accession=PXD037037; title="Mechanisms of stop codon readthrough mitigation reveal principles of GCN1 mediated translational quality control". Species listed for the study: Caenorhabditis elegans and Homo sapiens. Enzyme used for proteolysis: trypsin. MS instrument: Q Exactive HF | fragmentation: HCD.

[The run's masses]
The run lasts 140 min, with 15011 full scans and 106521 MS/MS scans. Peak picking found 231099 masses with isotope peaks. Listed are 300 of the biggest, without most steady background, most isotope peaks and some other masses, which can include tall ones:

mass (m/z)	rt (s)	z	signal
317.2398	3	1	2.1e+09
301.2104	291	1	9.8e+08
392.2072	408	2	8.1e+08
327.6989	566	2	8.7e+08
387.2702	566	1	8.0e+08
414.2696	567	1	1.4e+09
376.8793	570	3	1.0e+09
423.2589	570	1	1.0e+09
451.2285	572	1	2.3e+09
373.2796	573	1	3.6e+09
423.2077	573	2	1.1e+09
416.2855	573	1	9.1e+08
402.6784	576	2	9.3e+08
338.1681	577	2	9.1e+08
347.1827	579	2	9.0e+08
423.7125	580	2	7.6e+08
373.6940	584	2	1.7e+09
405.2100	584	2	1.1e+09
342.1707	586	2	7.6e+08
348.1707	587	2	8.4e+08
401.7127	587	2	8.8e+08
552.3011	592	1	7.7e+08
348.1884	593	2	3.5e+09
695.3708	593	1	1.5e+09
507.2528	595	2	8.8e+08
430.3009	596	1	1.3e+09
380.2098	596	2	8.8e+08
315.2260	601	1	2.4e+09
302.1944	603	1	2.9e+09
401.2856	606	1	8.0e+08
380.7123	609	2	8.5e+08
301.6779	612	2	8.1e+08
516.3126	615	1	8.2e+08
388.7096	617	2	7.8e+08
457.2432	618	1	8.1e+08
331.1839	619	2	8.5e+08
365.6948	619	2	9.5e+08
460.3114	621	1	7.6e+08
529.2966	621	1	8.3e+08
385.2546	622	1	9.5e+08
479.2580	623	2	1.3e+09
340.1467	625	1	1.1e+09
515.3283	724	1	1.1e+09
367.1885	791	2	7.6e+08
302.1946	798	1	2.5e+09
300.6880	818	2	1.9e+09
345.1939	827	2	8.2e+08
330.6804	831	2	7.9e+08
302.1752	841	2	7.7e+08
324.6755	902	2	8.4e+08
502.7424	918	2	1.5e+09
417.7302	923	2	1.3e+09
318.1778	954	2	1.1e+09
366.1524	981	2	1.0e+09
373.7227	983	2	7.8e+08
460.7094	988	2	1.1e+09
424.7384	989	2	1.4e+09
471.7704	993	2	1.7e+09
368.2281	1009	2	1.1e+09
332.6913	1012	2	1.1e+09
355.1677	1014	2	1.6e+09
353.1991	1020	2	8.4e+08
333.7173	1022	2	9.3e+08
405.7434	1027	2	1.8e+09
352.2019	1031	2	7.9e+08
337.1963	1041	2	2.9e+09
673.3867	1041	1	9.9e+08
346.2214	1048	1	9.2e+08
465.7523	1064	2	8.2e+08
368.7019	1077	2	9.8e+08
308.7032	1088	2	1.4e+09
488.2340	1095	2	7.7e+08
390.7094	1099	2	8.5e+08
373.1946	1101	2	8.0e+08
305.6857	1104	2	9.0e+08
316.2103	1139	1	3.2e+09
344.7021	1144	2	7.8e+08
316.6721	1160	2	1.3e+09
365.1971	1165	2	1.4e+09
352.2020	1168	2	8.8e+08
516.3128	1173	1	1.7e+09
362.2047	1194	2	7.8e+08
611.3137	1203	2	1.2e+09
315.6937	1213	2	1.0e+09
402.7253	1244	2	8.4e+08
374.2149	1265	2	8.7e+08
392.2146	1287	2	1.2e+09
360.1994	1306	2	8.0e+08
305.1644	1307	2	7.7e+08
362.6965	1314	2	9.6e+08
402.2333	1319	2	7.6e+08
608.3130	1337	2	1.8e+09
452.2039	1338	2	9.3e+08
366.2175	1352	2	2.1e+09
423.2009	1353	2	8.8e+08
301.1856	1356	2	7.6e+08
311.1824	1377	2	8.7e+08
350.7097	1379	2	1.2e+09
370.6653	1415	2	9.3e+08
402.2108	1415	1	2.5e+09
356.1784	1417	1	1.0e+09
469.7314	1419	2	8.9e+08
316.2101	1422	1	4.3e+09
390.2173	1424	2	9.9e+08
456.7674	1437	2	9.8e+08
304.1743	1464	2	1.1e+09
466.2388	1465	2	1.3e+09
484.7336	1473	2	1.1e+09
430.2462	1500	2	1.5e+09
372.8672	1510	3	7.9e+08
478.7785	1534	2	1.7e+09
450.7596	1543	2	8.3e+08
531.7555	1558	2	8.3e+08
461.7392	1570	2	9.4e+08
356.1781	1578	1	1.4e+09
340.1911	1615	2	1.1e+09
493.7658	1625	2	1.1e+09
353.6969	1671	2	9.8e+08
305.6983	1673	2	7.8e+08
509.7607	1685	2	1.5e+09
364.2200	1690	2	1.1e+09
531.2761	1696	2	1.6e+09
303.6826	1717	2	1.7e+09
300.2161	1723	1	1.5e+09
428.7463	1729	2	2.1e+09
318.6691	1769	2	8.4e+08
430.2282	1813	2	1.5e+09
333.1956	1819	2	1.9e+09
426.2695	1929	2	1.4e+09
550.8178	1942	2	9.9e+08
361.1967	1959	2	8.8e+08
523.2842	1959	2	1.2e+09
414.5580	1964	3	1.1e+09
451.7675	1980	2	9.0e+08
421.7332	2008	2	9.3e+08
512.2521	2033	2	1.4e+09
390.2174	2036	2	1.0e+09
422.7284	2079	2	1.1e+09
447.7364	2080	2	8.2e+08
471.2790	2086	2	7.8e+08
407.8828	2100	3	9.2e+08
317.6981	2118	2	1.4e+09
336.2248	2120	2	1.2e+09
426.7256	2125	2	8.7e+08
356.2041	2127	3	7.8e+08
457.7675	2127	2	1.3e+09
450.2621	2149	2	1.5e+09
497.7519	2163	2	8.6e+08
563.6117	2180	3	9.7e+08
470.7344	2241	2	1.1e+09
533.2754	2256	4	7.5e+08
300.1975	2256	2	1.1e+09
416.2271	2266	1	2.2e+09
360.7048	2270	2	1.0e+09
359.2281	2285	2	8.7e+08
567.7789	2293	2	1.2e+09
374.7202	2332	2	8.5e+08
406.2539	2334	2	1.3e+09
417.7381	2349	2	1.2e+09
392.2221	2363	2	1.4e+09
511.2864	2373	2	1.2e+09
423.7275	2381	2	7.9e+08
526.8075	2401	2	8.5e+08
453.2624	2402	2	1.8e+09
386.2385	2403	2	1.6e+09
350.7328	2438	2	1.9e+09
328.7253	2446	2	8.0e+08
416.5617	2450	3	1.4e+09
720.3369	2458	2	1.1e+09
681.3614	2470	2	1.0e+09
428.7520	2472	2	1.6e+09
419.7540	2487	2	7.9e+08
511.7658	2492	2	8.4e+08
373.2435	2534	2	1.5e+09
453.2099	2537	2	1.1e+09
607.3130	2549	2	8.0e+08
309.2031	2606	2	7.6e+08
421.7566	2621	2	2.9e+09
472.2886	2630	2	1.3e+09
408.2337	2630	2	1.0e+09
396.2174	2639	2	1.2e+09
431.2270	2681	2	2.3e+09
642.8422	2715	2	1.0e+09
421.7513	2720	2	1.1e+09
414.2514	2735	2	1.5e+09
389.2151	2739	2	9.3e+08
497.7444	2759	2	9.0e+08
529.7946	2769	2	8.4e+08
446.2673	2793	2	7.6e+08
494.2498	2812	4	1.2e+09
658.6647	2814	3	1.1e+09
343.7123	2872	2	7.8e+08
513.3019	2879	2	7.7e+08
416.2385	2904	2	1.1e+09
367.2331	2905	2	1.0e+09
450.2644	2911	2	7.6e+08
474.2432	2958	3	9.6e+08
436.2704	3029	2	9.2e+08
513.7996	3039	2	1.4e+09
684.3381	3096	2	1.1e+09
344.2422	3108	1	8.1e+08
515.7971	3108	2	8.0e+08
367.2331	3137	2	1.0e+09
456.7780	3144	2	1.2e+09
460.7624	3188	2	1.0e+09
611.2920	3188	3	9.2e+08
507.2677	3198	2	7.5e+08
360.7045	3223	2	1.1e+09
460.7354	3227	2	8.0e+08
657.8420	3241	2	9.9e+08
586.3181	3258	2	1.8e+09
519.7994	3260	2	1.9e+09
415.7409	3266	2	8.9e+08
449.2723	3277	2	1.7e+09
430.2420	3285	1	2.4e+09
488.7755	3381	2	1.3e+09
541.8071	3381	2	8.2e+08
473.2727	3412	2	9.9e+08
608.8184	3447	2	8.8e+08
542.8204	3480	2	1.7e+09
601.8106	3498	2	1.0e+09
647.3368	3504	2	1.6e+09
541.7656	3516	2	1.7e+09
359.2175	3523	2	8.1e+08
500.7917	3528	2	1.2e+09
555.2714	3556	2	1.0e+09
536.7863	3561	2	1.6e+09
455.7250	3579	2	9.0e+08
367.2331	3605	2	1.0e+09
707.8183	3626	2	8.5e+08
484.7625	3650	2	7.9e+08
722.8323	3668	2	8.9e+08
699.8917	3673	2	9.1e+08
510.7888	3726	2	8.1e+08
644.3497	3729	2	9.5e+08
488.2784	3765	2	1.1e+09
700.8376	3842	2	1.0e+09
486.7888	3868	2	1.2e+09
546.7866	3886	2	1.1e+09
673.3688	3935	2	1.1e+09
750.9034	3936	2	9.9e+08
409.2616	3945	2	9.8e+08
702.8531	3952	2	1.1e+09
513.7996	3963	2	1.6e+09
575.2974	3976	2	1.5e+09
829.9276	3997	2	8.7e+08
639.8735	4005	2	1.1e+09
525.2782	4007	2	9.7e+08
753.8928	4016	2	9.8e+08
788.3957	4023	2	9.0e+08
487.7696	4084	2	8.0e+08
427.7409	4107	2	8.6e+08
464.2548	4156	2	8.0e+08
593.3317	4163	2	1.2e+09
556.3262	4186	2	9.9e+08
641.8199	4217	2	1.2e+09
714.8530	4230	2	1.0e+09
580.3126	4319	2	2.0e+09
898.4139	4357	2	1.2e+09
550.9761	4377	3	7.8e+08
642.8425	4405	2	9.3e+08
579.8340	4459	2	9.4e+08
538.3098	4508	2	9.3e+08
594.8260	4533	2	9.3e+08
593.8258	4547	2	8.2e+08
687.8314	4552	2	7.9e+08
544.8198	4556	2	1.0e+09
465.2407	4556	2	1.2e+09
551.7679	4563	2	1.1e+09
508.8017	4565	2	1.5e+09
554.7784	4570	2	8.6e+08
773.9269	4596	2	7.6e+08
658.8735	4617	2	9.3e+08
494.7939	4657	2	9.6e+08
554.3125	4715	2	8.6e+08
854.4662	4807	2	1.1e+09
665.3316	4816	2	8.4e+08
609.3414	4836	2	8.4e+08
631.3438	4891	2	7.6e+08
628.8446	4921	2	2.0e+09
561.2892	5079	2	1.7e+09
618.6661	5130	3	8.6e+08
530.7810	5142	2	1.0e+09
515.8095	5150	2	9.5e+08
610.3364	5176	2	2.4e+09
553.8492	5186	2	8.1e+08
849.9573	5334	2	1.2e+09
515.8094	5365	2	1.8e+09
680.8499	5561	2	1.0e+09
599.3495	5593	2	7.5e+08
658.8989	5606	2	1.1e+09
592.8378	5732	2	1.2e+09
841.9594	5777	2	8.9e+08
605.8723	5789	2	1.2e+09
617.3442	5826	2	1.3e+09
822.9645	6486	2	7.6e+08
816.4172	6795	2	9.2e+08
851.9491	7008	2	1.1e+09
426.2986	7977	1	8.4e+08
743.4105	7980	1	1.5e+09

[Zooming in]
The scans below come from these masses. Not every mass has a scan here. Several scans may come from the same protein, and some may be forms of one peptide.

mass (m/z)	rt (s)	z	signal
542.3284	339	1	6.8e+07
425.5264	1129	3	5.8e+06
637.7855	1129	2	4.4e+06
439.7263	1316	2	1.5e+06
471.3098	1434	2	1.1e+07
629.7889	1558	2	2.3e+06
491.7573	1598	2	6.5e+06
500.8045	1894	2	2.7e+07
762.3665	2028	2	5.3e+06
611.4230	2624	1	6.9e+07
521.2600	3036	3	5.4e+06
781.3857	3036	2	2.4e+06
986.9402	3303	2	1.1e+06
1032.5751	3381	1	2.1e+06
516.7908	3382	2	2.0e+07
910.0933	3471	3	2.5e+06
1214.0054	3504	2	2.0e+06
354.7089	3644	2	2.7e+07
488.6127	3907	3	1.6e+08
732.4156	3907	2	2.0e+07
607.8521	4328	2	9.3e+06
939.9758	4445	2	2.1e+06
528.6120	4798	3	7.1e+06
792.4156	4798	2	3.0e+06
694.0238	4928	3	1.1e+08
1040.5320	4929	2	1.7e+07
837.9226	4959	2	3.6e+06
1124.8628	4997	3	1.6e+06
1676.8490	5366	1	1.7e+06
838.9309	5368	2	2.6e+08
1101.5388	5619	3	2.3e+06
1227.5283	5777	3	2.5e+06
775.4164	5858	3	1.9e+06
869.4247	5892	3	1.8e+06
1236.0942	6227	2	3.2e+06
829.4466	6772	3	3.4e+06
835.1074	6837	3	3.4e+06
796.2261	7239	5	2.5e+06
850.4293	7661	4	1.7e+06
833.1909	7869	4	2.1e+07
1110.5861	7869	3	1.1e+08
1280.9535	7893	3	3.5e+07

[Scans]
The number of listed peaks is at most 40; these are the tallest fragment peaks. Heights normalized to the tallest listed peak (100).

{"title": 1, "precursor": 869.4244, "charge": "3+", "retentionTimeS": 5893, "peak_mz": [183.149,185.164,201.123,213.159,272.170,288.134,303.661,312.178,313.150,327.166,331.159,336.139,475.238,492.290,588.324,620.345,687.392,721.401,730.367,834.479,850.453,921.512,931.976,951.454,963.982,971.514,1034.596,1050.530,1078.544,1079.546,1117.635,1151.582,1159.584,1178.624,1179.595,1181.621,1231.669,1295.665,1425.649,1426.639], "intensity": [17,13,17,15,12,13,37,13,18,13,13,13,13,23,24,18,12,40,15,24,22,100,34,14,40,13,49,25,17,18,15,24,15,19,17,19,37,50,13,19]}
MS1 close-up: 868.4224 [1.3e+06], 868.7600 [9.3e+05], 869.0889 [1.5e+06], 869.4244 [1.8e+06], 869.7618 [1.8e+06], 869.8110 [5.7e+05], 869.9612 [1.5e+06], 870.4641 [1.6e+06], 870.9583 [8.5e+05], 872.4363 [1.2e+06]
First choice: MGFTELPLTGSTFHDQIAM(+15.99)LSHR at M+1
P(correct): 60%
Identified fragments:
ion	m/z
y2	312.178
b3	336.139
y6	730.367
y17-CH4SO^2+	931.976
y17^2+	963.982
y8	971.514

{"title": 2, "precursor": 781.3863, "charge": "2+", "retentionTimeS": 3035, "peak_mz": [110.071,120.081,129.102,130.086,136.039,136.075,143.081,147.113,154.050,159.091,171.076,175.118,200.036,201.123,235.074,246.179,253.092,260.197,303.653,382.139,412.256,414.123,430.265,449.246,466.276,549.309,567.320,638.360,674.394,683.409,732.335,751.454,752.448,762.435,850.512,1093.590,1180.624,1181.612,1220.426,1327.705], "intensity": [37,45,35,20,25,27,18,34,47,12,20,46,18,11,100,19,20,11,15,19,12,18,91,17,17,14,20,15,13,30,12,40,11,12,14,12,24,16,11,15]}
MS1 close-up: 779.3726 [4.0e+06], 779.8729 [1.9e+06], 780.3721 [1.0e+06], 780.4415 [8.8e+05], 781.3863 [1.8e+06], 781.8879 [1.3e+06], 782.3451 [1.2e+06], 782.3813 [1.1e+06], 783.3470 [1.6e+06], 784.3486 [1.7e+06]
First choice: SM(+15.99)FSDQVLAHPSVK
P(correct): 99%
Identified fragments:
ion	m/z
imm(H)	110.071
imm(F)	120.081
y1-H2O	129.102
y1-NH3	130.086
y1	147.113
b2-CH4SO	171.076
b2	235.074
y2	246.179
b3	382.139
y4-H2O	412.256
y4	430.265
y5-H2O	549.309
y5	567.320
y6	638.360
y7	751.454
y8	850.512
y10	1093.590
y11	1180.624
y12	1327.705

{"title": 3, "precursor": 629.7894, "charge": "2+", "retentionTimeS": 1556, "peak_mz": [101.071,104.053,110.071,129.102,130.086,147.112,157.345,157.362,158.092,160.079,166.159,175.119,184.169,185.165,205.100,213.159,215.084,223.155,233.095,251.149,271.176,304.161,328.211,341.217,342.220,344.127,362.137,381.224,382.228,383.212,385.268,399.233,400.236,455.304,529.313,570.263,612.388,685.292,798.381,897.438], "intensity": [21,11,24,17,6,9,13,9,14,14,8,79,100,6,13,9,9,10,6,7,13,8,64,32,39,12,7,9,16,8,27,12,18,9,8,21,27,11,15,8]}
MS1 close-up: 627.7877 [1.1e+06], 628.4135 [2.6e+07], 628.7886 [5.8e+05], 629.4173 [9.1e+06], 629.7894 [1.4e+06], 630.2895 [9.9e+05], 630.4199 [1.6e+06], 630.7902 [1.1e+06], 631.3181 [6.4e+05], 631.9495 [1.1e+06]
First choice: MTEVLDHEER
P(correct): 99%
Identified fragments:
ion	m/z
imm(M)	104.053
imm(H)	110.071
y1-NH3	158.092
y1	175.119
a2	205.100
b2-H2O	215.084
b2	233.095
y2	304.161
b3-H2O	344.127
b3	362.137
y4	570.263
y5	685.292
y6	798.381
y7	897.438

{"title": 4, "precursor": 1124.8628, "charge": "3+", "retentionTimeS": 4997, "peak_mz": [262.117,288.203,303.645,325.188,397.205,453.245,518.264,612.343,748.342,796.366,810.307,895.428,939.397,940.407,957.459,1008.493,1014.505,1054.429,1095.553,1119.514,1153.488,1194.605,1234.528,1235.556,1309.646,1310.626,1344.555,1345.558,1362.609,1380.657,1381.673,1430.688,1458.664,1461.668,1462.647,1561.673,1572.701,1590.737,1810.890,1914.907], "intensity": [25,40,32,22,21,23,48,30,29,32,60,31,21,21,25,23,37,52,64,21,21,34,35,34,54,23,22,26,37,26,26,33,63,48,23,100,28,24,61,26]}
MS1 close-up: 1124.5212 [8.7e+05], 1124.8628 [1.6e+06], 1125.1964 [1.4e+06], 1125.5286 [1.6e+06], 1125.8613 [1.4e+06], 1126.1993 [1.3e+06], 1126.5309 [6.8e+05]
First choice: ERNLVSWESQTQ(+0.98)PQVQVQDEEITEDDLR
P(correct): 30%
Alternative assignments: ERNLVSWESQ(+0.98)TQPQVQVQDEEITEDDLR, 25%; ERNLVSWESQTQPQVQVQDEEITEDDLR at M+1, 20%; ERNLVSWESQTQPQVQ(+0.98)VQDEEITEDDLR, 5%
Identified fragments for the first candidate:
ion	m/z
y2	288.203
internal-PQV	325.188
internal-PQVQ	453.245
y4	518.264
b5	612.343
y6	748.342
y16^2+	957.459
b8	1014.505
y9	1119.514
y10	1234.528
y21-H2O^2+	1235.556
y11-NH3	1345.558
y11	1362.609
y24^2+	1430.688
y12	1461.668
y13-NH3	1572.701
b27-H2O^2+	1590.737

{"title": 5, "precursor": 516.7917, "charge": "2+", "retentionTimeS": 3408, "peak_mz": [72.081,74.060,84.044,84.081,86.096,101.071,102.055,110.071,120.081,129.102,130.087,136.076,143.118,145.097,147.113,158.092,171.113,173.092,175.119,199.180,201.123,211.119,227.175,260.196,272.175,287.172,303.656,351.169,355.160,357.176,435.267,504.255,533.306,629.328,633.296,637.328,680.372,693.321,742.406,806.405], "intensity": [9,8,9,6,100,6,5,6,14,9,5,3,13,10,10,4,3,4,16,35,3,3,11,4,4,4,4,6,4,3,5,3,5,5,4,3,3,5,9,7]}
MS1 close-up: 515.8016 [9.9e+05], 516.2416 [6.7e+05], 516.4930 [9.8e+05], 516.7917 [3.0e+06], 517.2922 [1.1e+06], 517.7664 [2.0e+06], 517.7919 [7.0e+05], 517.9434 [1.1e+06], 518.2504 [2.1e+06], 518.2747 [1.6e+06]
First choice: LLLDQVGM(+15.99)K
P(correct): 98%
Identified fragments:
ion	m/z
imm(V)	72.081
imm(Q-NH3)	84.044
imm(K-NH3)	84.081
imm(L/I)	86.096
imm(Q)	101.071
y1-H2O	129.102
y1-NH3	130.087
y1	147.113
a2	199.180
b2	227.175
y3-CH4SO	287.172
y3	351.169
internal-LDQ	357.176
y6-CH4SO	629.328
y6	693.321
y7-CH4SO	742.406
y7	806.405

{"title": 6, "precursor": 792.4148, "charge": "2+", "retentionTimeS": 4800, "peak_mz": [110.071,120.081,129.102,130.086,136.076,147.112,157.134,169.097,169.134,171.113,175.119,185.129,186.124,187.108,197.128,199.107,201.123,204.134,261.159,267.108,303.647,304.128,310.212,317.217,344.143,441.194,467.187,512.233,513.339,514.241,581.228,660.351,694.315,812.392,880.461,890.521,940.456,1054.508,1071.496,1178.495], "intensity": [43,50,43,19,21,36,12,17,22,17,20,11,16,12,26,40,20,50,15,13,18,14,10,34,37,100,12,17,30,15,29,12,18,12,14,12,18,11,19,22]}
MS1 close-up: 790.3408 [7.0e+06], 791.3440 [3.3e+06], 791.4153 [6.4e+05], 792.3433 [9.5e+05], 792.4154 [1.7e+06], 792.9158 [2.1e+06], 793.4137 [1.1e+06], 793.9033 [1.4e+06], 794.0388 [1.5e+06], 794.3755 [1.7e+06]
First choice: AEEHNIVFMPVIGK
P(correct): 99%
Identified fragments:
ion	m/z
imm(H)	110.071
imm(F)	120.081
y1-H2O	129.102
y1-NH3	130.086
y1	147.112
y2-H2O	186.124
y2-NH3	187.108
y2	204.134
internal-PVI	310.212
y3	317.217
b4	467.187
y5	513.339
b5	581.228
b6	694.315
y8	890.521
b8	940.456
b9	1071.496

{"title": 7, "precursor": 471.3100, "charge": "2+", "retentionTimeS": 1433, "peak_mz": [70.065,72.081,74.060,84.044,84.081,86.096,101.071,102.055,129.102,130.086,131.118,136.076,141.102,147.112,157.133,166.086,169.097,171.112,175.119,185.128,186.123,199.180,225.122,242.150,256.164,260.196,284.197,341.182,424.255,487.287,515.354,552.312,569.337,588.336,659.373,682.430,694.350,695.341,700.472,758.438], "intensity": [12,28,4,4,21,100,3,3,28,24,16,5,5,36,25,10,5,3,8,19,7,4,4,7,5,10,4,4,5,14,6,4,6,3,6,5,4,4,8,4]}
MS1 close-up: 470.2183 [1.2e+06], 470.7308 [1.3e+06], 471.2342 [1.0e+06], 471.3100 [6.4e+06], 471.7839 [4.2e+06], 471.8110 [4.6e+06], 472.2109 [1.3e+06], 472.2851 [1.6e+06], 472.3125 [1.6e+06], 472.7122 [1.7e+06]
First choice: QLAKQLIK
P(correct): 55%
Alternative assignments: QIQKAIIK, 5%
Different peptides fit this precursor.
Identified fragments for the first candidate:
ion	m/z
imm(Q-NH3)	84.044
imm(K-NH3)	84.081
imm(L/I)	86.096
a1	101.071
y1-H2O	129.102
y1-NH3	130.086
y1	147.112
internal-LA-CO	157.133
internal-LA	185.128
b2-NH3	225.122
b2	242.150
y2	260.196
b4-NH3	424.255
b5-NH3	552.312
b5	569.337
b6	682.430
y6	700.472

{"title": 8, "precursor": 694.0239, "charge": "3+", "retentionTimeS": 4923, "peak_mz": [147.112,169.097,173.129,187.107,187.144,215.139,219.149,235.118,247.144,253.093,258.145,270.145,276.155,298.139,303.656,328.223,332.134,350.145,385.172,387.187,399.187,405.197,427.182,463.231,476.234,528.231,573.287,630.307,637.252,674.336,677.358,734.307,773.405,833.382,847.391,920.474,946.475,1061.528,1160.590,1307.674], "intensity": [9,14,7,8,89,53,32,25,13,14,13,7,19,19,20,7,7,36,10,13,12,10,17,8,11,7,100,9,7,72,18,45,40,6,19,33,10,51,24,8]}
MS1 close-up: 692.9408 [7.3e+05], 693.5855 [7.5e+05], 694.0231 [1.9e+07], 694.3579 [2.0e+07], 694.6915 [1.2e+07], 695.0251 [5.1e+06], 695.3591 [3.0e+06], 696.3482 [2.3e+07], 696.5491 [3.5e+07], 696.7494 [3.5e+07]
First choice: TLLPHDPTADVFVTPAEEK
P(correct): 99%
Identified fragments:
ion	m/z
y1	147.112
internal-PA	169.097
a2	187.144
b2	215.139
internal-VF-CO	219.149
internal-PH	235.118
internal-VF	247.144
internal-HD	253.093
y2-H2O	258.145
internal-PTA	270.145
y2	276.155
internal-PAE	298.139
b3	328.223
internal-PHD	350.145
internal-DPTA	385.172
y3-H2O	387.187
internal-TPAE	399.187
y3	405.197
internal-PAEE	427.182
internal-LPHD	463.231
y4	476.234
y5	573.287
y6	674.336
b6	677.358
y7	773.405
y8	920.474
b10	1061.528
b11	1160.590
b12	1307.674

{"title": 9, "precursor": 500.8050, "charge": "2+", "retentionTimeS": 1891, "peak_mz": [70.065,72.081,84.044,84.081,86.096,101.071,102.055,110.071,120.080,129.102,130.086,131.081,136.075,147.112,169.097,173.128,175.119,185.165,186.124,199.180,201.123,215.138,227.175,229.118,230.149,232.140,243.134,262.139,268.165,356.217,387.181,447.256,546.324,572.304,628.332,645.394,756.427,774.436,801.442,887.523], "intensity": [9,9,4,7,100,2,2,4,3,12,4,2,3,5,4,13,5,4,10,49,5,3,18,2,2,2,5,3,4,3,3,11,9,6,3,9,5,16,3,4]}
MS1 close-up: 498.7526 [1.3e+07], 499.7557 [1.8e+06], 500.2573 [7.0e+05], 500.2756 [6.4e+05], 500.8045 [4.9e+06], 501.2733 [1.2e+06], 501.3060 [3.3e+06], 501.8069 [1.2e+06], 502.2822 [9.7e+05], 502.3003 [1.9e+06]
First choice: ILEVVK(+57.02)DK
P(correct): 75%
Identified fragments:
ion	m/z
imm(V)	72.081
imm(E-H2O)	84.044
imm(K-NH3)	84.081
imm(L/I)	86.096
imm(E)	102.055
y1-H2O	129.102
y1-NH3	130.086
y1	147.112
a2	199.180
internal-EV-CO	201.123
internal-LE-CO	215.138
b2	227.175
internal-EV	229.118
internal-LE	243.134
y2	262.139
b3	356.217
y3	447.256
y4	546.324
y5	645.394
y6-H2O	756.427
y6	774.436
y7	887.523

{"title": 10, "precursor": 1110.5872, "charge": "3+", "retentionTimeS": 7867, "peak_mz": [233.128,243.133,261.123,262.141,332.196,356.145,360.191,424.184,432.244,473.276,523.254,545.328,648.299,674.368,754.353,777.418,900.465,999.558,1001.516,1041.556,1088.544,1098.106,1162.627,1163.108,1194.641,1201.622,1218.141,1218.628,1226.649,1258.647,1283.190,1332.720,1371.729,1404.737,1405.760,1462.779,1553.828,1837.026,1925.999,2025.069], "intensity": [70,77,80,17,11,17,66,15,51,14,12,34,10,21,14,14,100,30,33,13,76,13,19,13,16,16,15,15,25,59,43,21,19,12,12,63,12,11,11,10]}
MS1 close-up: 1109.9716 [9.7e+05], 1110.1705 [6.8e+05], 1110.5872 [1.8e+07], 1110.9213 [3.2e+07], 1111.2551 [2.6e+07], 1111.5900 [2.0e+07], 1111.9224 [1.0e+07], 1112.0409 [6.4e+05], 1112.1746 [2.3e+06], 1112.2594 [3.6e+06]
First choice: EIYPYVIQELRPTLNELGISTPEELGLDK
P(correct): 99%
Identified fragments:
ion	m/z
internal-YP-CO	233.128
b2	243.133
internal-YP	261.123
y2	262.141
internal-PEE	356.145
internal-PYV	360.191
internal-YPY	424.184
y4	432.244
internal-PYVI	473.276
internal-YPYV	523.254
y5	545.328
b5-H2O	648.299
y6	674.368
y8	900.465
y9	1001.516
y19^2+	1041.556
y10	1088.544
y20^2+	1098.106
y21^2+	1162.627
y11	1201.622
y22-NH3^2+	1218.141
y22^2+	1226.649
y12	1258.647
y23^2+	1283.190
y24^2+	1332.720
y13	1371.729
b11	1404.737
y26^2+	1462.779
y18	1925.999

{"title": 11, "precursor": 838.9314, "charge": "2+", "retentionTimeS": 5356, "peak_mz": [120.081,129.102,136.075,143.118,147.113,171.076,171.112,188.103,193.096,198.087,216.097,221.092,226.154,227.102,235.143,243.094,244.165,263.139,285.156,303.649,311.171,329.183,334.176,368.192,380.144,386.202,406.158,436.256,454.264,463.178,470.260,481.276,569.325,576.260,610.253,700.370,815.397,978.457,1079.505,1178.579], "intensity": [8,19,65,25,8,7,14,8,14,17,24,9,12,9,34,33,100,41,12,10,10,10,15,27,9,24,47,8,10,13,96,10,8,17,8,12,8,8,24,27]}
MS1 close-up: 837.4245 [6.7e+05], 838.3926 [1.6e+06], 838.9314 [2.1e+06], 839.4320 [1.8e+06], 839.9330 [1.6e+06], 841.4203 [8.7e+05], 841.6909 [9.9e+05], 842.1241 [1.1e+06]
First choice: GINTLVTYDMVPEPK
P(correct): 99%
Identified fragments:
ion	m/z
y1-H2O	129.102
imm(Y)	136.075
a2	143.118
y1	147.113
b2	171.112
internal-NT-CO	188.103
internal-NT-H2O	198.087
internal-NT	216.097
y2-H2O	226.154
internal-PE	227.102
y2	244.165
b3	285.156
internal-INT-H2O	311.171
internal-INT	329.183
b4-H2O	368.192
internal-TYD	380.144
b4	386.202
y4	470.260
b5-H2O	481.276
y5	569.325
y6	700.370
y7	815.397
y8	978.457
y9	1079.505
y10	1178.579

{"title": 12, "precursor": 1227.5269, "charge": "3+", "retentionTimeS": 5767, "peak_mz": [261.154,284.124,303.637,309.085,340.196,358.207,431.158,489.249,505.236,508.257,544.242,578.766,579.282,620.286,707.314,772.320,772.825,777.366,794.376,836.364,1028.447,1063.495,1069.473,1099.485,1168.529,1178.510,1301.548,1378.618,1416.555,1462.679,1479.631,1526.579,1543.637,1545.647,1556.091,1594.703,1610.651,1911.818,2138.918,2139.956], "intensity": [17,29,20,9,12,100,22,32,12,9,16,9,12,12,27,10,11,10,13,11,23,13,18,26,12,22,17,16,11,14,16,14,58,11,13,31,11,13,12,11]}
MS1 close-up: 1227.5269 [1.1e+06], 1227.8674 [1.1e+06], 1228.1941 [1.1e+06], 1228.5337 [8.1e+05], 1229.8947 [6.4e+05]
First choice: ALHGEATNSM(+15.99)ASDNQPEGM(+15.99)ISESLDNLESMMPNK
P(correct): 99%
Identified fragments:
ion	m/z
y2	261.154
internal-PEG	284.124
y3-H2O	340.196
y3	358.207
internal-PEGM(+15.99)	431.158
y4	489.249
b5	508.257
internal-PEGM(+15.99)I	544.242
b6	579.282
y5	620.286
y6	707.314
b15^2+	772.320
b15^2+ iso1	772.825
b8-NH3	777.366
b8	794.376
y7	836.364
b10	1028.447
y9	1063.495
y19^2+	1069.473
b11	1099.485
y10	1178.510
b13	1301.548
y12	1378.618
b15-CH4SO	1479.631
b15	1543.637
y14	1594.703
y17	1911.818

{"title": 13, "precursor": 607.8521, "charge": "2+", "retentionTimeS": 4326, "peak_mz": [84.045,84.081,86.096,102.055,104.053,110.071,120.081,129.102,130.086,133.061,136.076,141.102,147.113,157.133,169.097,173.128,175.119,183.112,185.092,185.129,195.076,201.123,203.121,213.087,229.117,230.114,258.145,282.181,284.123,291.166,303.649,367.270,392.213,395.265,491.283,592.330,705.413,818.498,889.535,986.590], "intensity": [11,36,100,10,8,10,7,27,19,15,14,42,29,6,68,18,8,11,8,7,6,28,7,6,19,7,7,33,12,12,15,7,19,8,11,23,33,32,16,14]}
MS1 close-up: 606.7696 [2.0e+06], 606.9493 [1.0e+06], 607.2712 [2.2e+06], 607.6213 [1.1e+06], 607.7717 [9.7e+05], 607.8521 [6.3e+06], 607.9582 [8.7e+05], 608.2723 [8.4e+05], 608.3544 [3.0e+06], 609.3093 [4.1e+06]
First choice: IDPALLTVTSGK
P(correct): 99%
Identified fragments:
ion	m/z
imm(K-NH3)	84.081
imm(L/I)	86.096
y1-H2O	129.102
y1-NH3	130.086
internal-PA-CO	141.102
y1	147.113
internal-AL-CO	157.133
internal-PA	169.097
internal-DP-CO	185.092
internal-AL	185.129
a2	201.123
internal-DP	213.087
b2	229.117
internal-PAL	282.181
internal-DPA	284.123
y3	291.166
y4	392.213
internal-PALL	395.265
y5	491.283
y6	592.330
y7	705.413
y8	818.498
y9	889.535
y10	986.590

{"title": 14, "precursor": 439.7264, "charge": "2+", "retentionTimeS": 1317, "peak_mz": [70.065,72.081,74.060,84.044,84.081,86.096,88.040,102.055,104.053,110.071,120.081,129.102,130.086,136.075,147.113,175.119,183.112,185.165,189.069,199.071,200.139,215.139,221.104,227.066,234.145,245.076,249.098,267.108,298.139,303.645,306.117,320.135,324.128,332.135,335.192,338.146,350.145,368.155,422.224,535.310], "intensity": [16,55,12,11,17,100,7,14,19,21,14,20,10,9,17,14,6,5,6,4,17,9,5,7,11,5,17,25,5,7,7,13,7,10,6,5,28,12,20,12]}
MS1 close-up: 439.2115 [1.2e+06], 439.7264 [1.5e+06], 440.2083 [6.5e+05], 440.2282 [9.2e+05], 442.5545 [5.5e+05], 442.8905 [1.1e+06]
First choice: EDVLSTSK
P(correct): 99%
Identified fragments:
ion	m/z
imm(V)	72.081
imm(T)	74.060
imm(E-H2O)	84.044
imm(K-NH3)	84.081
imm(L/I)	86.096
imm(D)	88.040
a1	102.055
y1-H2O	129.102
y1-NH3	130.086
y1	147.113
b2-H2O	227.066
y2	234.145
b2	245.076
y3	335.192
y4	422.224
y5	535.310

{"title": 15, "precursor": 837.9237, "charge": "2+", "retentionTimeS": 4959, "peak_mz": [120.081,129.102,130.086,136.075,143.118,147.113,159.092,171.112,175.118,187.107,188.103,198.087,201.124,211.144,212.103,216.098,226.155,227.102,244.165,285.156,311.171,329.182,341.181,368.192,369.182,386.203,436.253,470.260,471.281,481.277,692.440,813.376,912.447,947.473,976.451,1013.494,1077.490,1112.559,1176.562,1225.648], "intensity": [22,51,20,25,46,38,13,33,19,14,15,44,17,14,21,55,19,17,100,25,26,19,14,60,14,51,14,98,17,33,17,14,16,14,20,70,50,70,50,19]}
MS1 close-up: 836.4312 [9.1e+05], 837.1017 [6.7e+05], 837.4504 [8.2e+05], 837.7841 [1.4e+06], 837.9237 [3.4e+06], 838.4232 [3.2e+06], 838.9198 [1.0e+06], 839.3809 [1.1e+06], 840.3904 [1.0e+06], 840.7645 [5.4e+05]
Against scan 11, this peptide measures about 2.02 Da lighter. Shared peaks include scan 11's b2, b3, b4, y1, y2 and y4. Shifted by that mass: that scan's y7 to 813.376, y8 to 976.451, y9 to 1077.490, y10 to 1176.562.
First choice: GINTLVTYD(-18.01)M(+15.99)VPEPK
P(correct): 85%
Identified fragments:
ion	m/z
y1-H2O	129.102
y1-NH3	130.086
imm(Y)	136.075
a2	143.118
y1	147.113
b2	171.112
internal-NT-CO	188.103
internal-NT-H2O	198.087
internal-VT	201.124
internal-NT	216.098
y2-H2O	226.155
internal-PE	227.102
y2	244.165
b3	285.156
internal-INT-H2O	311.171
internal-INT	329.182
b4-H2O	368.192
b4	386.203
y4	470.260
b5-H2O	481.277
y7	813.376
y8-CH4SO	912.447
y8	976.451
y9-CH4SO	1013.494
y9	1077.490
y10-CH4SO	1112.559
y10	1176.562
y11-CH4SO	1225.648

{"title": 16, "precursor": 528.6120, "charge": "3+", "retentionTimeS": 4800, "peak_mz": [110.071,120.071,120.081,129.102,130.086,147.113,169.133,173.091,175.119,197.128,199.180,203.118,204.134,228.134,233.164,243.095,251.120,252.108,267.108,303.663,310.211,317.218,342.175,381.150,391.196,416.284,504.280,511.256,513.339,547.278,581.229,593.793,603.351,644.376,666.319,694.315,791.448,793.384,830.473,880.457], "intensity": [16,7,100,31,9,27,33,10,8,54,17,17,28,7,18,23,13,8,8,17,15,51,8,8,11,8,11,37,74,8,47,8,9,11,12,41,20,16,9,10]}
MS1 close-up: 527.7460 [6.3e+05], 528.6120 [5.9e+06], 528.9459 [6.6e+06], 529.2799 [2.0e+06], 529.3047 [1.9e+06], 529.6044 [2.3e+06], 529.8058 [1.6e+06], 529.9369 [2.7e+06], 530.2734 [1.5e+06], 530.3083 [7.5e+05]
The same neutral mass as scan 6, in a different charge state and at about the same time. The peaks in common include that scan's b5, b6, y1, y2, y3 and y5.
First choice: AEEHNIVFMPVIGK
P(correct): 99%
Identified fragments:
ion	m/z
imm(H)	110.071
imm(F)	120.081
y1-H2O	129.102
y1-NH3	130.086
y1	147.113
internal-PV-CO	169.133
a2	173.091
internal-PV	197.128
y2	204.134
internal-NI	228.134
internal-HN	252.108
internal-EH	267.108
internal-PVI	310.211
y3	317.218
internal-EHN	381.150
y4	416.284
y5	513.339
b5	581.229
y6	644.376
a6	666.319
b6	694.315
y7	791.448
b7	793.384

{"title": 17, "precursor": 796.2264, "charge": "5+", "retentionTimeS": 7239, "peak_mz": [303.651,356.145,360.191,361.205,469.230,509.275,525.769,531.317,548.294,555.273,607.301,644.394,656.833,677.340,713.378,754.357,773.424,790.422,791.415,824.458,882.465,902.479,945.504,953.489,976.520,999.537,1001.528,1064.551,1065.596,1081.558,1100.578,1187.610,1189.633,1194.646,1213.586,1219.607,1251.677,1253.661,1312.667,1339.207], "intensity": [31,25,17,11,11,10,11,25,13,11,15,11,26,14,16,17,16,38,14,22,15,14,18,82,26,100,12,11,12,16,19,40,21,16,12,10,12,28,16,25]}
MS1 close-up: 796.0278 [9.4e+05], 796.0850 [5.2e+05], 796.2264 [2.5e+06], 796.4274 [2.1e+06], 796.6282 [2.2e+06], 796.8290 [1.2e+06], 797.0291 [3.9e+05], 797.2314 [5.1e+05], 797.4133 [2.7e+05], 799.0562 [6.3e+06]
First choice: AGPHK(+58.01)EIYPYVIQELRPTLNELGISTPEELGLDKV
P(correct): 35%
Identified fragments:
ion	m/z
internal-PEE	356.145
internal-PYV	360.191
y3	361.205
b8-NH3^2+	469.230
y5	531.317
internal-PTLNE	555.273
y6	644.394
b7	791.415
y8	902.479
y9	999.537
y10	1100.578
y11	1187.610
b20^2+	1189.633
b23^2+	1339.207

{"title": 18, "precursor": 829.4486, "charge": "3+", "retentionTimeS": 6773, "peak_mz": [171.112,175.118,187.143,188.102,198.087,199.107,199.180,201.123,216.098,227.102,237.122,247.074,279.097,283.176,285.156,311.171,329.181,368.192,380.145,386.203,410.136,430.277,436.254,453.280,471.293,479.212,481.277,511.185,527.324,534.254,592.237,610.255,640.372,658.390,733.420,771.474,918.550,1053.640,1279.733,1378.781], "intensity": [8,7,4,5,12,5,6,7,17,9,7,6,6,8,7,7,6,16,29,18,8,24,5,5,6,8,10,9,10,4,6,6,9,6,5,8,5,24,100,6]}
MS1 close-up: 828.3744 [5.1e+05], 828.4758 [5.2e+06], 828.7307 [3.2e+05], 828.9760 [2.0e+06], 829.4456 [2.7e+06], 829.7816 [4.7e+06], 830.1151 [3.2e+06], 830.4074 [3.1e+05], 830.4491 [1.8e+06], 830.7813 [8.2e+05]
First choice: GINTLVTYDMVPEPK(+57.02)IIDAALR
P(correct): 40%
Identified fragments:
ion	m/z
b2	171.112
y1	175.118
internal-NT-CO	188.102
internal-NT-H2O	198.087
internal-PE-CO	199.107
internal-VT	201.123
internal-NT	216.098
internal-PE	227.102
internal-DM	247.074
internal-YD	279.097
internal-PK(+57.02)	283.176
b3	285.156
internal-INT-H2O	311.171
internal-INT	329.181
b4-H2O	368.192
internal-TYD	380.145
b4	386.203
internal-YDM	410.136
y4	430.277
internal-VTYD	479.212
b5-H2O	481.277
internal-TYDM	511.185
y9^2+	527.324
y11^2+	640.372
y6	658.390
y7	771.474
y9	1053.640
y11	1279.733

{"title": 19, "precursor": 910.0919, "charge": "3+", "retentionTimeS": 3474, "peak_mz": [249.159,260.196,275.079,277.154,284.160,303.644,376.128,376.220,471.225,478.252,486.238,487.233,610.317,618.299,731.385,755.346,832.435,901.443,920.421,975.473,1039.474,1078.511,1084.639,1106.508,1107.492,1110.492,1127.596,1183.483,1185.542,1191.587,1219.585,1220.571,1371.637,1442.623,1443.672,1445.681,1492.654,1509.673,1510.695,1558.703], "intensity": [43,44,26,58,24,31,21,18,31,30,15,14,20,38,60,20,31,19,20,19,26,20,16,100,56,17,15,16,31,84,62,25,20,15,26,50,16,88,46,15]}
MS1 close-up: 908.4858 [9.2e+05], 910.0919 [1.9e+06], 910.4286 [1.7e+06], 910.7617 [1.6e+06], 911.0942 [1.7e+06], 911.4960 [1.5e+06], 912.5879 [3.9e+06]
First choice: RNAEFLTC(+57.02)NIPTSNASNNM(+15.99)VTTEK
P(correct): 90%
Identified fragments:
ion	m/z
internal-C(+57.02)N	275.079
internal-TC(+57.02)N	376.128
b4	471.225
y4	478.252
b5	618.299
b6	731.385
y14^2+	755.346
b7	832.435
y9-CH4SO	975.473
y9	1039.474
a9	1078.511
b9	1106.508
y10	1110.492
y21-NH3^2+	1185.542
a10	1191.587
b10	1219.585
y22-H2O^2+	1220.571
y14-CH4SO	1445.681
y14-NH3	1492.654
y14	1509.673
Likely interfering peptide: IYVASVHQDLSDDDIK/2 at m/z 909.45, with y2 260.196, b2 277.154, b3 376.220, y8 920.421, y12 1371.637, b13 1443.672, b14 1558.703

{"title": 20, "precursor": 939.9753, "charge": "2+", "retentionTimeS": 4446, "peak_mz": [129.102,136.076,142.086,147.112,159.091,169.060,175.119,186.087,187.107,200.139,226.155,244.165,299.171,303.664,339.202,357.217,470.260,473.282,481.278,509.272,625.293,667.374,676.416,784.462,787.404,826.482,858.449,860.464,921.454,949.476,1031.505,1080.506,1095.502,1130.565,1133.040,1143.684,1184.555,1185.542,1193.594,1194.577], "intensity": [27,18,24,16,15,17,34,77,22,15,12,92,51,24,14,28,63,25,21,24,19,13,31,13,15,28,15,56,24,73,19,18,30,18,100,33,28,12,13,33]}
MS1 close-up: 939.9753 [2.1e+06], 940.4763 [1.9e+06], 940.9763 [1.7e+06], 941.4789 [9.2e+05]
First choice: K(+58.01)GINTLVTYDM(+15.99)VPEPK
P(correct): 40%
Identified fragments:
ion	m/z
y1-H2O	129.102
imm(Y)	136.076
y1	147.112
y2-H2O	226.155
y2	244.165
b3-H2O	339.202
b3	357.217
y4	470.260
b6-H2O	667.374
b7	784.462
y9-CH4SO	1031.505
y9	1095.502
y10-CH4SO	1130.565
y10	1194.577

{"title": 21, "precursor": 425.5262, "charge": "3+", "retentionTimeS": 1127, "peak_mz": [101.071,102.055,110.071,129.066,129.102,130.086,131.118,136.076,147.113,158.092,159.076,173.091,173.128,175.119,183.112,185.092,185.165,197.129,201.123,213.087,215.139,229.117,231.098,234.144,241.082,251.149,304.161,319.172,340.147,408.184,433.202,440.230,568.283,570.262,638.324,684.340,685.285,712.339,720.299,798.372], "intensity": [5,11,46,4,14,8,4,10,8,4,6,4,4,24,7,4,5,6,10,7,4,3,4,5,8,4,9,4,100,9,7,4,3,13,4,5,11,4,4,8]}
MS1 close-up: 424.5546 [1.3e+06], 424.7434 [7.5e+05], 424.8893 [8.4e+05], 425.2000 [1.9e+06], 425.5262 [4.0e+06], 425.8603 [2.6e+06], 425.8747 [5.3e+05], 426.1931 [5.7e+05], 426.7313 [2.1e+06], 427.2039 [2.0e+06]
Relative to scan 3, the neutral mass is about 15.99 Da heavier. Shared peaks include scan 3's y1, y2, y4, y5 and y6.
First choice: M(+15.99)TEVLDHEER
P(correct): 99%
Identified fragments:
ion	m/z
imm(E)	102.055
imm(H)	110.071
y1-NH3	158.092
y1	175.119
b2-CH4SO	185.092
y2	304.161
y3	433.202
y4	570.262
y5	685.285
y6	798.372

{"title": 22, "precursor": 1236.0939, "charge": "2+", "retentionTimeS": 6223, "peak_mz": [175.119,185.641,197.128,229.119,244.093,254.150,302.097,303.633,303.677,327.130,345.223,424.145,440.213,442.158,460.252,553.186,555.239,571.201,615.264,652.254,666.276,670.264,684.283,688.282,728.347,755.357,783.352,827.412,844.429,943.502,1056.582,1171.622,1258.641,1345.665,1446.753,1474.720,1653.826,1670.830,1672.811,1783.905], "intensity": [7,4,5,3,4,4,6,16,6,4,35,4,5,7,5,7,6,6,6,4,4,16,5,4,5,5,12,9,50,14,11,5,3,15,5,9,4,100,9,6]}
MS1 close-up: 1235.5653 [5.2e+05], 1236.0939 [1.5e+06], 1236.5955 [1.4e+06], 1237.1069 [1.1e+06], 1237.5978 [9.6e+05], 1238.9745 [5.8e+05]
First choice: VEN(+0.98)GEGTIPVESSDIVPTWDGIR
P(correct): 90%
Identified fragments:
ion	m/z
y1	175.119
internal-PV	197.128
b2	229.119
internal-GEG	244.093
internal-EN(+0.98)G	302.097
y3	345.223
y4	460.252
internal-PVESSD	615.264
b7-H2O	670.264
b7	688.282
b8-H2O	783.352
y7-NH3	827.412
y7	844.429
y8	943.502
y9	1056.582
y10	1171.622
y11	1258.641
y12	1345.665
y13	1474.720
y15-NH3	1653.826
y15	1670.830
y16	1783.905

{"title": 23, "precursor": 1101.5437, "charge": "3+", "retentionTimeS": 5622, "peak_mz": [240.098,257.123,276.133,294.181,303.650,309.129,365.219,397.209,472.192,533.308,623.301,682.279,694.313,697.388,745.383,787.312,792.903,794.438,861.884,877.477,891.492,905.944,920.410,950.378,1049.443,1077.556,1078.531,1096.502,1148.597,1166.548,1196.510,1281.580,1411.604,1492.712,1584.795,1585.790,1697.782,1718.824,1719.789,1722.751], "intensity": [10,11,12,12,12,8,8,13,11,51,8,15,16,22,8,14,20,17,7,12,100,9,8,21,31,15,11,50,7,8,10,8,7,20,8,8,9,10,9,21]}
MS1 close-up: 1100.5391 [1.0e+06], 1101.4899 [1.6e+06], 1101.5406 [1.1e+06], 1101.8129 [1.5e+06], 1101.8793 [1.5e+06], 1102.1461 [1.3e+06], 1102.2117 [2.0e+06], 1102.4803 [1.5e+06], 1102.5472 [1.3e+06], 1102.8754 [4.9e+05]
First choice: SPSHSGEPFGLPGLEPEPGGPQAGEPPPPLAGDK
P(correct): 90%
Identified fragments:
ion	m/z
internal-QAG	257.123
internal-PGLE	397.209
internal-PPPLAG	533.308
internal-PGLEPE	623.301
b7	682.279
y7	697.388
y17^2+	792.903
y8	794.438
y9	891.492
y19^2+	905.944
y11	1077.556
b11	1096.502
y12	1148.597
b15	1492.712
y17	1584.795
y17 iso1	1585.790
b17	1718.824

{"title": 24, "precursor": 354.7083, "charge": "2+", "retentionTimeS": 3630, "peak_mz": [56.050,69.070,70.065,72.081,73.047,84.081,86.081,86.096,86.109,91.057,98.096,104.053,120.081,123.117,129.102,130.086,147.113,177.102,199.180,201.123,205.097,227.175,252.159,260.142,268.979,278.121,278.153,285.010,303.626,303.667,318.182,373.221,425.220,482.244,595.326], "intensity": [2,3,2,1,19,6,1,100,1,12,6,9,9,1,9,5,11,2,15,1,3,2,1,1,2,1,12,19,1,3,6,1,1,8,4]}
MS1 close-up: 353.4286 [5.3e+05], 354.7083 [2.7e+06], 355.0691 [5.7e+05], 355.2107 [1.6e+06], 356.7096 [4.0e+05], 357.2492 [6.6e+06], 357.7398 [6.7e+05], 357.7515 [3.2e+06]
First choice: unidentified

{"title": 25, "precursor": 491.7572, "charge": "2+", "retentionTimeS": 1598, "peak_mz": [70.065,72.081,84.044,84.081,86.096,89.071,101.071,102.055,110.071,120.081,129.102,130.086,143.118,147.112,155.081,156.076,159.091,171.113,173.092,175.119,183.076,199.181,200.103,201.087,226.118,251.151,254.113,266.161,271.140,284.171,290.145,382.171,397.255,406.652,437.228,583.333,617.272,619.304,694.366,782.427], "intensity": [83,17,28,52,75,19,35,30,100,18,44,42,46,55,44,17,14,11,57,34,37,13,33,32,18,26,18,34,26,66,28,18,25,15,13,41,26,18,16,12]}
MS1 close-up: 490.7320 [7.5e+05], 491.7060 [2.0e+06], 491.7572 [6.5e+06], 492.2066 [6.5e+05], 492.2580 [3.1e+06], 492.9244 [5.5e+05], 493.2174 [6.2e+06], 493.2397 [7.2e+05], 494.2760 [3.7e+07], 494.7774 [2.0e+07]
First choice: EAAQWLHK
P(correct): 99%
Identified fragments:
ion	m/z
imm(E-H2O)	84.044
imm(K-NH3)	84.081
imm(L/I)	86.096
imm(Q)	101.071
a1	102.055
imm(H)	110.071
y1-H2O	129.102
y1-NH3	130.086
y1	147.112
imm(W)	159.091
a2	173.092
b2-H2O	183.076
internal-AQ	200.103
b2	201.087
internal-LH	251.151
b3-H2O	254.113
y2-H2O	266.161
internal-AAQ	271.140
y2	284.171
b4-H2O	382.171
y3	397.255
internal-WLH	437.228
y4	583.333
y5-NH3	694.366
y6	782.427

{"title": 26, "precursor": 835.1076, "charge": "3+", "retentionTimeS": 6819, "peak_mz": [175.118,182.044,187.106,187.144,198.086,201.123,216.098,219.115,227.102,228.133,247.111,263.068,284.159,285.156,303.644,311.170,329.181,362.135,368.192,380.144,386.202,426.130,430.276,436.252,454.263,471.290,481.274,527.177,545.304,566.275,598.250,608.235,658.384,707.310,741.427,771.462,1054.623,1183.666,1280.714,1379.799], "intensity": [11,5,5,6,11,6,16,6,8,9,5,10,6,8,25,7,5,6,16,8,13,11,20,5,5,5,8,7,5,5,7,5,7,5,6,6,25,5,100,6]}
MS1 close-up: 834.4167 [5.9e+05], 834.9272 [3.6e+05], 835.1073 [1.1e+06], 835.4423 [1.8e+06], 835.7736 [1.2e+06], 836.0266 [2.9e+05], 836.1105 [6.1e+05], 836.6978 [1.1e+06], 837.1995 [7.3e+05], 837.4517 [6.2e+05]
First choice: GINTLVTYDM(+15.99)VPEPK(+58.01)IIDAALR
P(correct): 75%
Identified fragments:
ion	m/z
y1	175.118
internal-NT-H2O	198.086
internal-VT	201.123
internal-NT	216.098
internal-M(+15.99)V-CO	219.115
internal-PE	227.102
internal-IN	228.133
internal-M(+15.99)V	247.111
internal-DM(+15.99)	263.068
internal-PK(+58.01)	284.159
b3	285.156
internal-INT-H2O	311.170
internal-INT	329.181
internal-DM(+15.99)V	362.135
b4-H2O	368.192
internal-TYD	380.144
b4	386.202
internal-YDM(+15.99)	426.130
y4	430.276
b5-H2O	481.274
internal-TYDM(+15.99)	527.177
y5	545.304
y6	658.384
y7	771.462
y9	1054.623
y10	1183.666
y11	1280.714
y12	1379.799

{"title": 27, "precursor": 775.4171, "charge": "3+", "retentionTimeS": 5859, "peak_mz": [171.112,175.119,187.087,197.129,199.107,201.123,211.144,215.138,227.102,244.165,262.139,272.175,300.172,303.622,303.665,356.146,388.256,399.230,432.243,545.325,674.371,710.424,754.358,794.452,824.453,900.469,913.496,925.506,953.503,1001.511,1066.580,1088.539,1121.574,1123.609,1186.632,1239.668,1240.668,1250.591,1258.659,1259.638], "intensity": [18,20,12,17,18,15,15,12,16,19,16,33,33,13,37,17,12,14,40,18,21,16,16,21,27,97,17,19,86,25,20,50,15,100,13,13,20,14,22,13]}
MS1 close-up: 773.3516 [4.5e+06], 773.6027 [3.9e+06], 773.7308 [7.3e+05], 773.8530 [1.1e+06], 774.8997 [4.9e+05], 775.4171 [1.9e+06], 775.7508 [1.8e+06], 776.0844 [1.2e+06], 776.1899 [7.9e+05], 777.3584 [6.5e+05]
Relative to scan 10, the neutral mass is about 1005.51 Da lighter. The peaks in common include that scan's y2, y4, y5, y6, y8, y9, y10 and y12. Moved by the same mass: scan 10's b11 to 399.230 (b3 here).
First choice: ELRPTLNELGISTPEELGLDK
P(correct): 99%
Identified fragments:
ion	m/z
internal-LG	171.112
internal-PT	199.107
internal-IS	201.123
a2	215.138
internal-PE	227.102
y2	262.139
internal-PEE	356.146
b3	399.230
y4	432.243
y5	545.325
y6	674.371
b6	710.424
b7	824.453
y8	900.469
a8	925.506
b8	953.503
y9	1001.511
b9	1066.580
y10	1088.539
b10	1123.609
y12	1258.659

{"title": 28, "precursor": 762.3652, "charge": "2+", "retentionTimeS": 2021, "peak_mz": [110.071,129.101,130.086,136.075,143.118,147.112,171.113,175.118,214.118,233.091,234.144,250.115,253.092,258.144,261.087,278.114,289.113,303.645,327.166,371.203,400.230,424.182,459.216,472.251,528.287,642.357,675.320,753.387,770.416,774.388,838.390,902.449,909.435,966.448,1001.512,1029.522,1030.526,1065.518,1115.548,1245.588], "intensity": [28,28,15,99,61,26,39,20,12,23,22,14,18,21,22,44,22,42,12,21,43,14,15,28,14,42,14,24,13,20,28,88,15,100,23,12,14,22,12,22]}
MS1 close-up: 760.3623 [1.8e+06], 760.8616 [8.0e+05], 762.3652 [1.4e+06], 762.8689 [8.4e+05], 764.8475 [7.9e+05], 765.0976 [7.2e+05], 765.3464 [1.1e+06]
First choice: AVSSNVGAYM(+15.99)QPGAR
P(correct): 99%
Identified fragments:
ion	m/z
imm(Y)	136.075
a2	143.118
b2	171.113
y1	175.118
internal-NV	214.118
b3	258.144
internal-SSN	289.113
b4-H2O	327.166
y4	400.230
b5	459.216
y5	528.287
y6	675.320
y7-CH4SO	774.388
y7	838.390
y9-CH4SO	902.449
y8	909.435
y9	966.448
y10-CH4SO	1001.512
y10	1065.518

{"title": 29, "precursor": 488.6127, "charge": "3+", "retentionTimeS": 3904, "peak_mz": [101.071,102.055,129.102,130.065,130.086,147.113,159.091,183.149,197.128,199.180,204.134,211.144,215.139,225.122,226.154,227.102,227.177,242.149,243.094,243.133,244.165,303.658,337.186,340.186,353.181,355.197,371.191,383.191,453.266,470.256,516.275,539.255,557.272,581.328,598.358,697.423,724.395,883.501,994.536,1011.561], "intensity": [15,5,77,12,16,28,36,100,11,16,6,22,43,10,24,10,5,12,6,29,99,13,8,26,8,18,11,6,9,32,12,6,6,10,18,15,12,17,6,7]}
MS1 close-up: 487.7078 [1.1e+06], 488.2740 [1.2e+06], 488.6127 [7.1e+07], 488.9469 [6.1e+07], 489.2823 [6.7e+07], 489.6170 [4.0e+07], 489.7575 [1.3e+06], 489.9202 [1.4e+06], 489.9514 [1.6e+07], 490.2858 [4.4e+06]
First choice: PIEIQWVKPEPK
P(correct): 99%
Identified fragments:
ion	m/z
imm(Q)	101.071
imm(E)	102.055
y1-H2O	129.102
y1-NH3	130.086
y1	147.113
imm(W)	159.091
a2	183.149
b2	211.144
internal-IE-CO	215.139
internal-IE-H2O	225.122
y2-H2O	226.154
internal-PE	227.102
internal-IQ	242.149
internal-IE	243.133
y2	244.165
b3	340.186
internal-EIQ-H2O	353.181
y3-H2O	355.197
internal-EIQ	371.191
b4	453.266
y4	470.256
internal-EIQW	557.272
b5	581.328
y5	598.358
y6	697.423
y7	883.501
y8-NH3	994.536
y8	1011.561

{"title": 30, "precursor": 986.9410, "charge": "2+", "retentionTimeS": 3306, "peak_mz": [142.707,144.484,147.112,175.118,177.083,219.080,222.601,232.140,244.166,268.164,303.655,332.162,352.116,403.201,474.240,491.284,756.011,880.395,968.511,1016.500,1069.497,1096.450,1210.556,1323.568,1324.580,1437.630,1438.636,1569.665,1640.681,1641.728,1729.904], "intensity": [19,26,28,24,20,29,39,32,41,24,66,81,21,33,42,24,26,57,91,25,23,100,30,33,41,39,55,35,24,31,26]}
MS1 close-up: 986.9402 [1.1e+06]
First choice: ALM(+15.99)AMNNLSENYENQGR at M+2
P(correct): 70%
Alternative assignments: ALM(+15.99)AMN(+0.98)NLSENYENQGR at M+1, 15%; ALM(+15.99)AMNN(+0.98)LSENYENQGR at M+1, 15%
A deamidated peptide is hard to tell from a heavier isotope of the unmodified one.
Identified fragments for the first candidate:
ion	m/z
y1	175.118
y2	232.140
b3-CH4SO	268.164
b3	332.162
b4	403.201
y4	474.240
y7	880.395
y9	1096.450
y11	1323.568
y11 iso1	1324.580
y12	1437.630
y12 iso1	1438.636

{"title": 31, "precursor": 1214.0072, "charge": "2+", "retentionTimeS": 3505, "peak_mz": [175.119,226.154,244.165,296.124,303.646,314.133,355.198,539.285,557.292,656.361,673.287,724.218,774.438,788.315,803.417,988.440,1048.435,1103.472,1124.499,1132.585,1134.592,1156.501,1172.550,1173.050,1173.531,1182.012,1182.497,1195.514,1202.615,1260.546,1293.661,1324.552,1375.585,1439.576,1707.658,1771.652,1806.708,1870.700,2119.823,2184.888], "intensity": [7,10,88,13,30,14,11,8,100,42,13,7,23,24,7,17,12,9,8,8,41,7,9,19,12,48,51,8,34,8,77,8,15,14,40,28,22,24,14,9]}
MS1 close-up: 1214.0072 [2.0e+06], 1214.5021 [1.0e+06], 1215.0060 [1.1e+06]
First choice: DSAQRDDM(+15.99)IFEDC(+57.02)GDVPSEPK
P(correct): 99%
Identified fragments:
ion	m/z
y2-H2O	226.154
y2	244.165
internal-PSE-H2O	296.124
internal-PSE	314.133
y3-H2O	355.198
y5-H2O	539.285
y5	557.292
y6	656.361
b6	673.287
b7	788.315
y9	988.440
b9	1048.435
y10	1103.472
y20-CH4SO^2+	1124.499
y20^2+	1156.501
p-CH4SO^2+	1182.012
b10	1195.514
b11-CH4SO	1260.546
b11	1324.552
b12	1439.576
b15-CH4SO	1707.658
b15	1771.652
b16	1870.700

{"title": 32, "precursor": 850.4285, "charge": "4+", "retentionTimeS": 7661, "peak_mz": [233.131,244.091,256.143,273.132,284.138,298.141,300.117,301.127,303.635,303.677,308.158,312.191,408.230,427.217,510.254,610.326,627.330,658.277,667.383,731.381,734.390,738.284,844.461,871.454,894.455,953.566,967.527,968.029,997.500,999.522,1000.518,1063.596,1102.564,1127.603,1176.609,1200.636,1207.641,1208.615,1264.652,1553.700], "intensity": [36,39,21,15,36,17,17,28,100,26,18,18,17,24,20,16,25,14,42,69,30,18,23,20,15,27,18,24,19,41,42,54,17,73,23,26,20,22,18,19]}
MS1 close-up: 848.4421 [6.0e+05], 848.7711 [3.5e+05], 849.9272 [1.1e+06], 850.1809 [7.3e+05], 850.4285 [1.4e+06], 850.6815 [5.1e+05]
First choice: EVENWNPLTDTVPIHSWIHPWLPLM(+15.99)QAR at M+3
P(correct): 55%
Alternative assignments: EVENWN(+0.98)PLTDTVPIHSWIHPWLPLM(+15.99)QAR at M+2, 30%
A deamidated peptide is hard to tell from a heavier isotope of the unmodified one.
Identified fragments for the first candidate:
ion	m/z
internal-PLT	312.191
internal-PLTD	427.217
internal-PLTDTV	627.330
b5	658.277
y6-CH4SO	667.383
y6	731.381
internal-PIHSWI	734.390
y7	844.461
y14^2+	894.455
y16-CH4SO^2+	967.527
y16-CH4SO^2+ iso1	968.029
y16^2+	999.522
y9-CH4SO	1063.596
y9	1127.603
y10	1264.652

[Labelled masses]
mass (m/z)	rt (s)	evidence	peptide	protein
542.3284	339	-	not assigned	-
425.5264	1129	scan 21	M(+15.99)TEVLDHEER	TFIP11
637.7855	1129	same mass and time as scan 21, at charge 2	M(+15.99)TEVLDHEER	TFIP11
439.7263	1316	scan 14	EDVLSTSK	BLM
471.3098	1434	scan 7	QLAKQLIK (uncertain)	-
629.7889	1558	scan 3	MTEVLDHEER	TFIP11
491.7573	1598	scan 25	EAAQWLHK	AGPAT3
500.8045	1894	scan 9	ILEVVK(+57.02)DK (uncertain)	COX5A, if the peptide is right
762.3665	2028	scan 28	AVSSNVGAYM(+15.99)QPGAR	TFIP11
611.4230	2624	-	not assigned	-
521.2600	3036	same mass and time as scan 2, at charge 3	SM(+15.99)FSDQVLAHPSVK	TFIP11
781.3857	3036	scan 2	SM(+15.99)FSDQVLAHPSVK	TFIP11
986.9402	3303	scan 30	ALM(+15.99)AMNNLSENYENQGR at M+2 (uncertain)	ARMCX2
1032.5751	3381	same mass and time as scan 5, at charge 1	LLLDQVGM(+15.99)K	NCR3LG1
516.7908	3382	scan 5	LLLDQVGM(+15.99)K	NCR3LG1
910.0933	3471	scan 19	RNAEFLTC(+57.02)NIPTSNASNNM(+15.99)VTTEK	ADAR
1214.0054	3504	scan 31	DSAQRDDM(+15.99)IFEDC(+57.02)GDVPSEPK	ATP1B1
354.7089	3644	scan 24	not assigned	-
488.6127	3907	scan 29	PIEIQWVKPEPK	BRIX1
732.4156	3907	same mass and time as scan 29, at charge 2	PIEIQWVKPEPK	BRIX1
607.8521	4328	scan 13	IDPALLTVTSGK	NCR3LG1
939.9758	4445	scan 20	K(+58.01)GINTLVTYDM(+15.99)VPEPK (only a guess)	COX5A, if the peptide is right
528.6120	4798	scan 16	AEEHNIVFMPVIGK	TFIP11
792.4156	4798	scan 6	AEEHNIVFMPVIGK	TFIP11
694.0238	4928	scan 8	TLLPHDPTADVFVTPAEEK	BRIX1
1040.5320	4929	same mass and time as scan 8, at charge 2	TLLPHDPTADVFVTPAEEK	BRIX1
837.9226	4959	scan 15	GINTLVTYD(-18.01)M(+15.99)VPEPK	COX5A
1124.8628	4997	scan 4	ERNLVSWESQTQ(+0.98)PQVQVQDEEITEDDLR (modification uncertain)	STX7
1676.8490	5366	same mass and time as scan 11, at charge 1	GINTLVTYDMVPEPK	COX5A
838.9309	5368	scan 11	GINTLVTYDMVPEPK	COX5A
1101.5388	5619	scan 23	SPSHSGEPFGLPGLEPEPGGPQAGEPPPPLAGDK	ZNF48
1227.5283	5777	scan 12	ALHGEATNSM(+15.99)ASDNQPEGM(+15.99)ISESLDNLESMMPNK	ADAR
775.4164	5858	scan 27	ELRPTLNELGISTPEELGLDK	COX5A
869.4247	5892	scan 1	MGFTELPLTGSTFHDQIAM(+15.99)LSHR at M+1 (uncertain)	a variant or close relative of ADAR, if the peptide is right
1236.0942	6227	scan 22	VEN(+0.98)GEGTIPVESSDIVPTWDGIR	ADAR
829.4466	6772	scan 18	GINTLVTYDMVPEPK(+57.02)IIDAALR (only a guess)	COX5A, if the peptide is right
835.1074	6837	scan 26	GINTLVTYDM(+15.99)VPEPK(+58.01)IIDAALR (uncertain)	COX5A, if the peptide is right
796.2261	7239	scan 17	AGPHK(+58.01)EIYPYVIQELRPTLNELGISTPEELGLDKV (only a guess)	COX5A, if the peptide is right
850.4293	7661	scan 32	EVENWNPLTDTVPIHSWIHPWLPLM(+15.99)QAR at M+3 (uncertain)	TFIP11
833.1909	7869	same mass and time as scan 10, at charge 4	EIYPYVIQELRPTLNELGISTPEELGLDK	COX5A
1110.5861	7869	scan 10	EIYPYVIQELRPTLNELGISTPEELGLDK	COX5A
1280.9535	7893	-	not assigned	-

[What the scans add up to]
- Scans 2, 3, 6, 16, 21, 28 and 32: 5 peptides of Tuftelin-interacting protein 11 (TFIP11, Q9UBB9, Homo sapiens). These scans cover residues 359-368, 535-562, 688-701, 714-728 and 781-794 of its 837 residues.
- Scans 5 and 13: 2 peptides of Natural cytotoxicity triggering receptor 3 ligand 1 (NCR3LG1, Q68D85, Homo sapiens). These scans cover residues 147-155 and 385-396 of its 454 residues.
- Scans 8 and 29: 2 peptides of Ribosome biogenesis protein BRX1 homolog (BRIX1, Q8TDN6, Homo sapiens). These scans cover residues 296-326 of its 353 residues.
- Scans 10, 11, 15 and 27: 3 peptides of Cytochrome c oxidase subunit 5A, mitochondrial (COX5A, P20674, Homo sapiens). These scans cover residues 73-87 and 121-149 of its 150 residues. Scans 9, 17, 18, 20 and 26 may belong here too.
- Scans 12, 19 and 22: 3 peptides of Double-stranded RNA-specific adenosine deaminase (ADAR, P55265, Homo sapiens). These scans cover residues 385-408, 679-712 and 1004-1026 of its 1226 residues. Scan 1 may belong here too.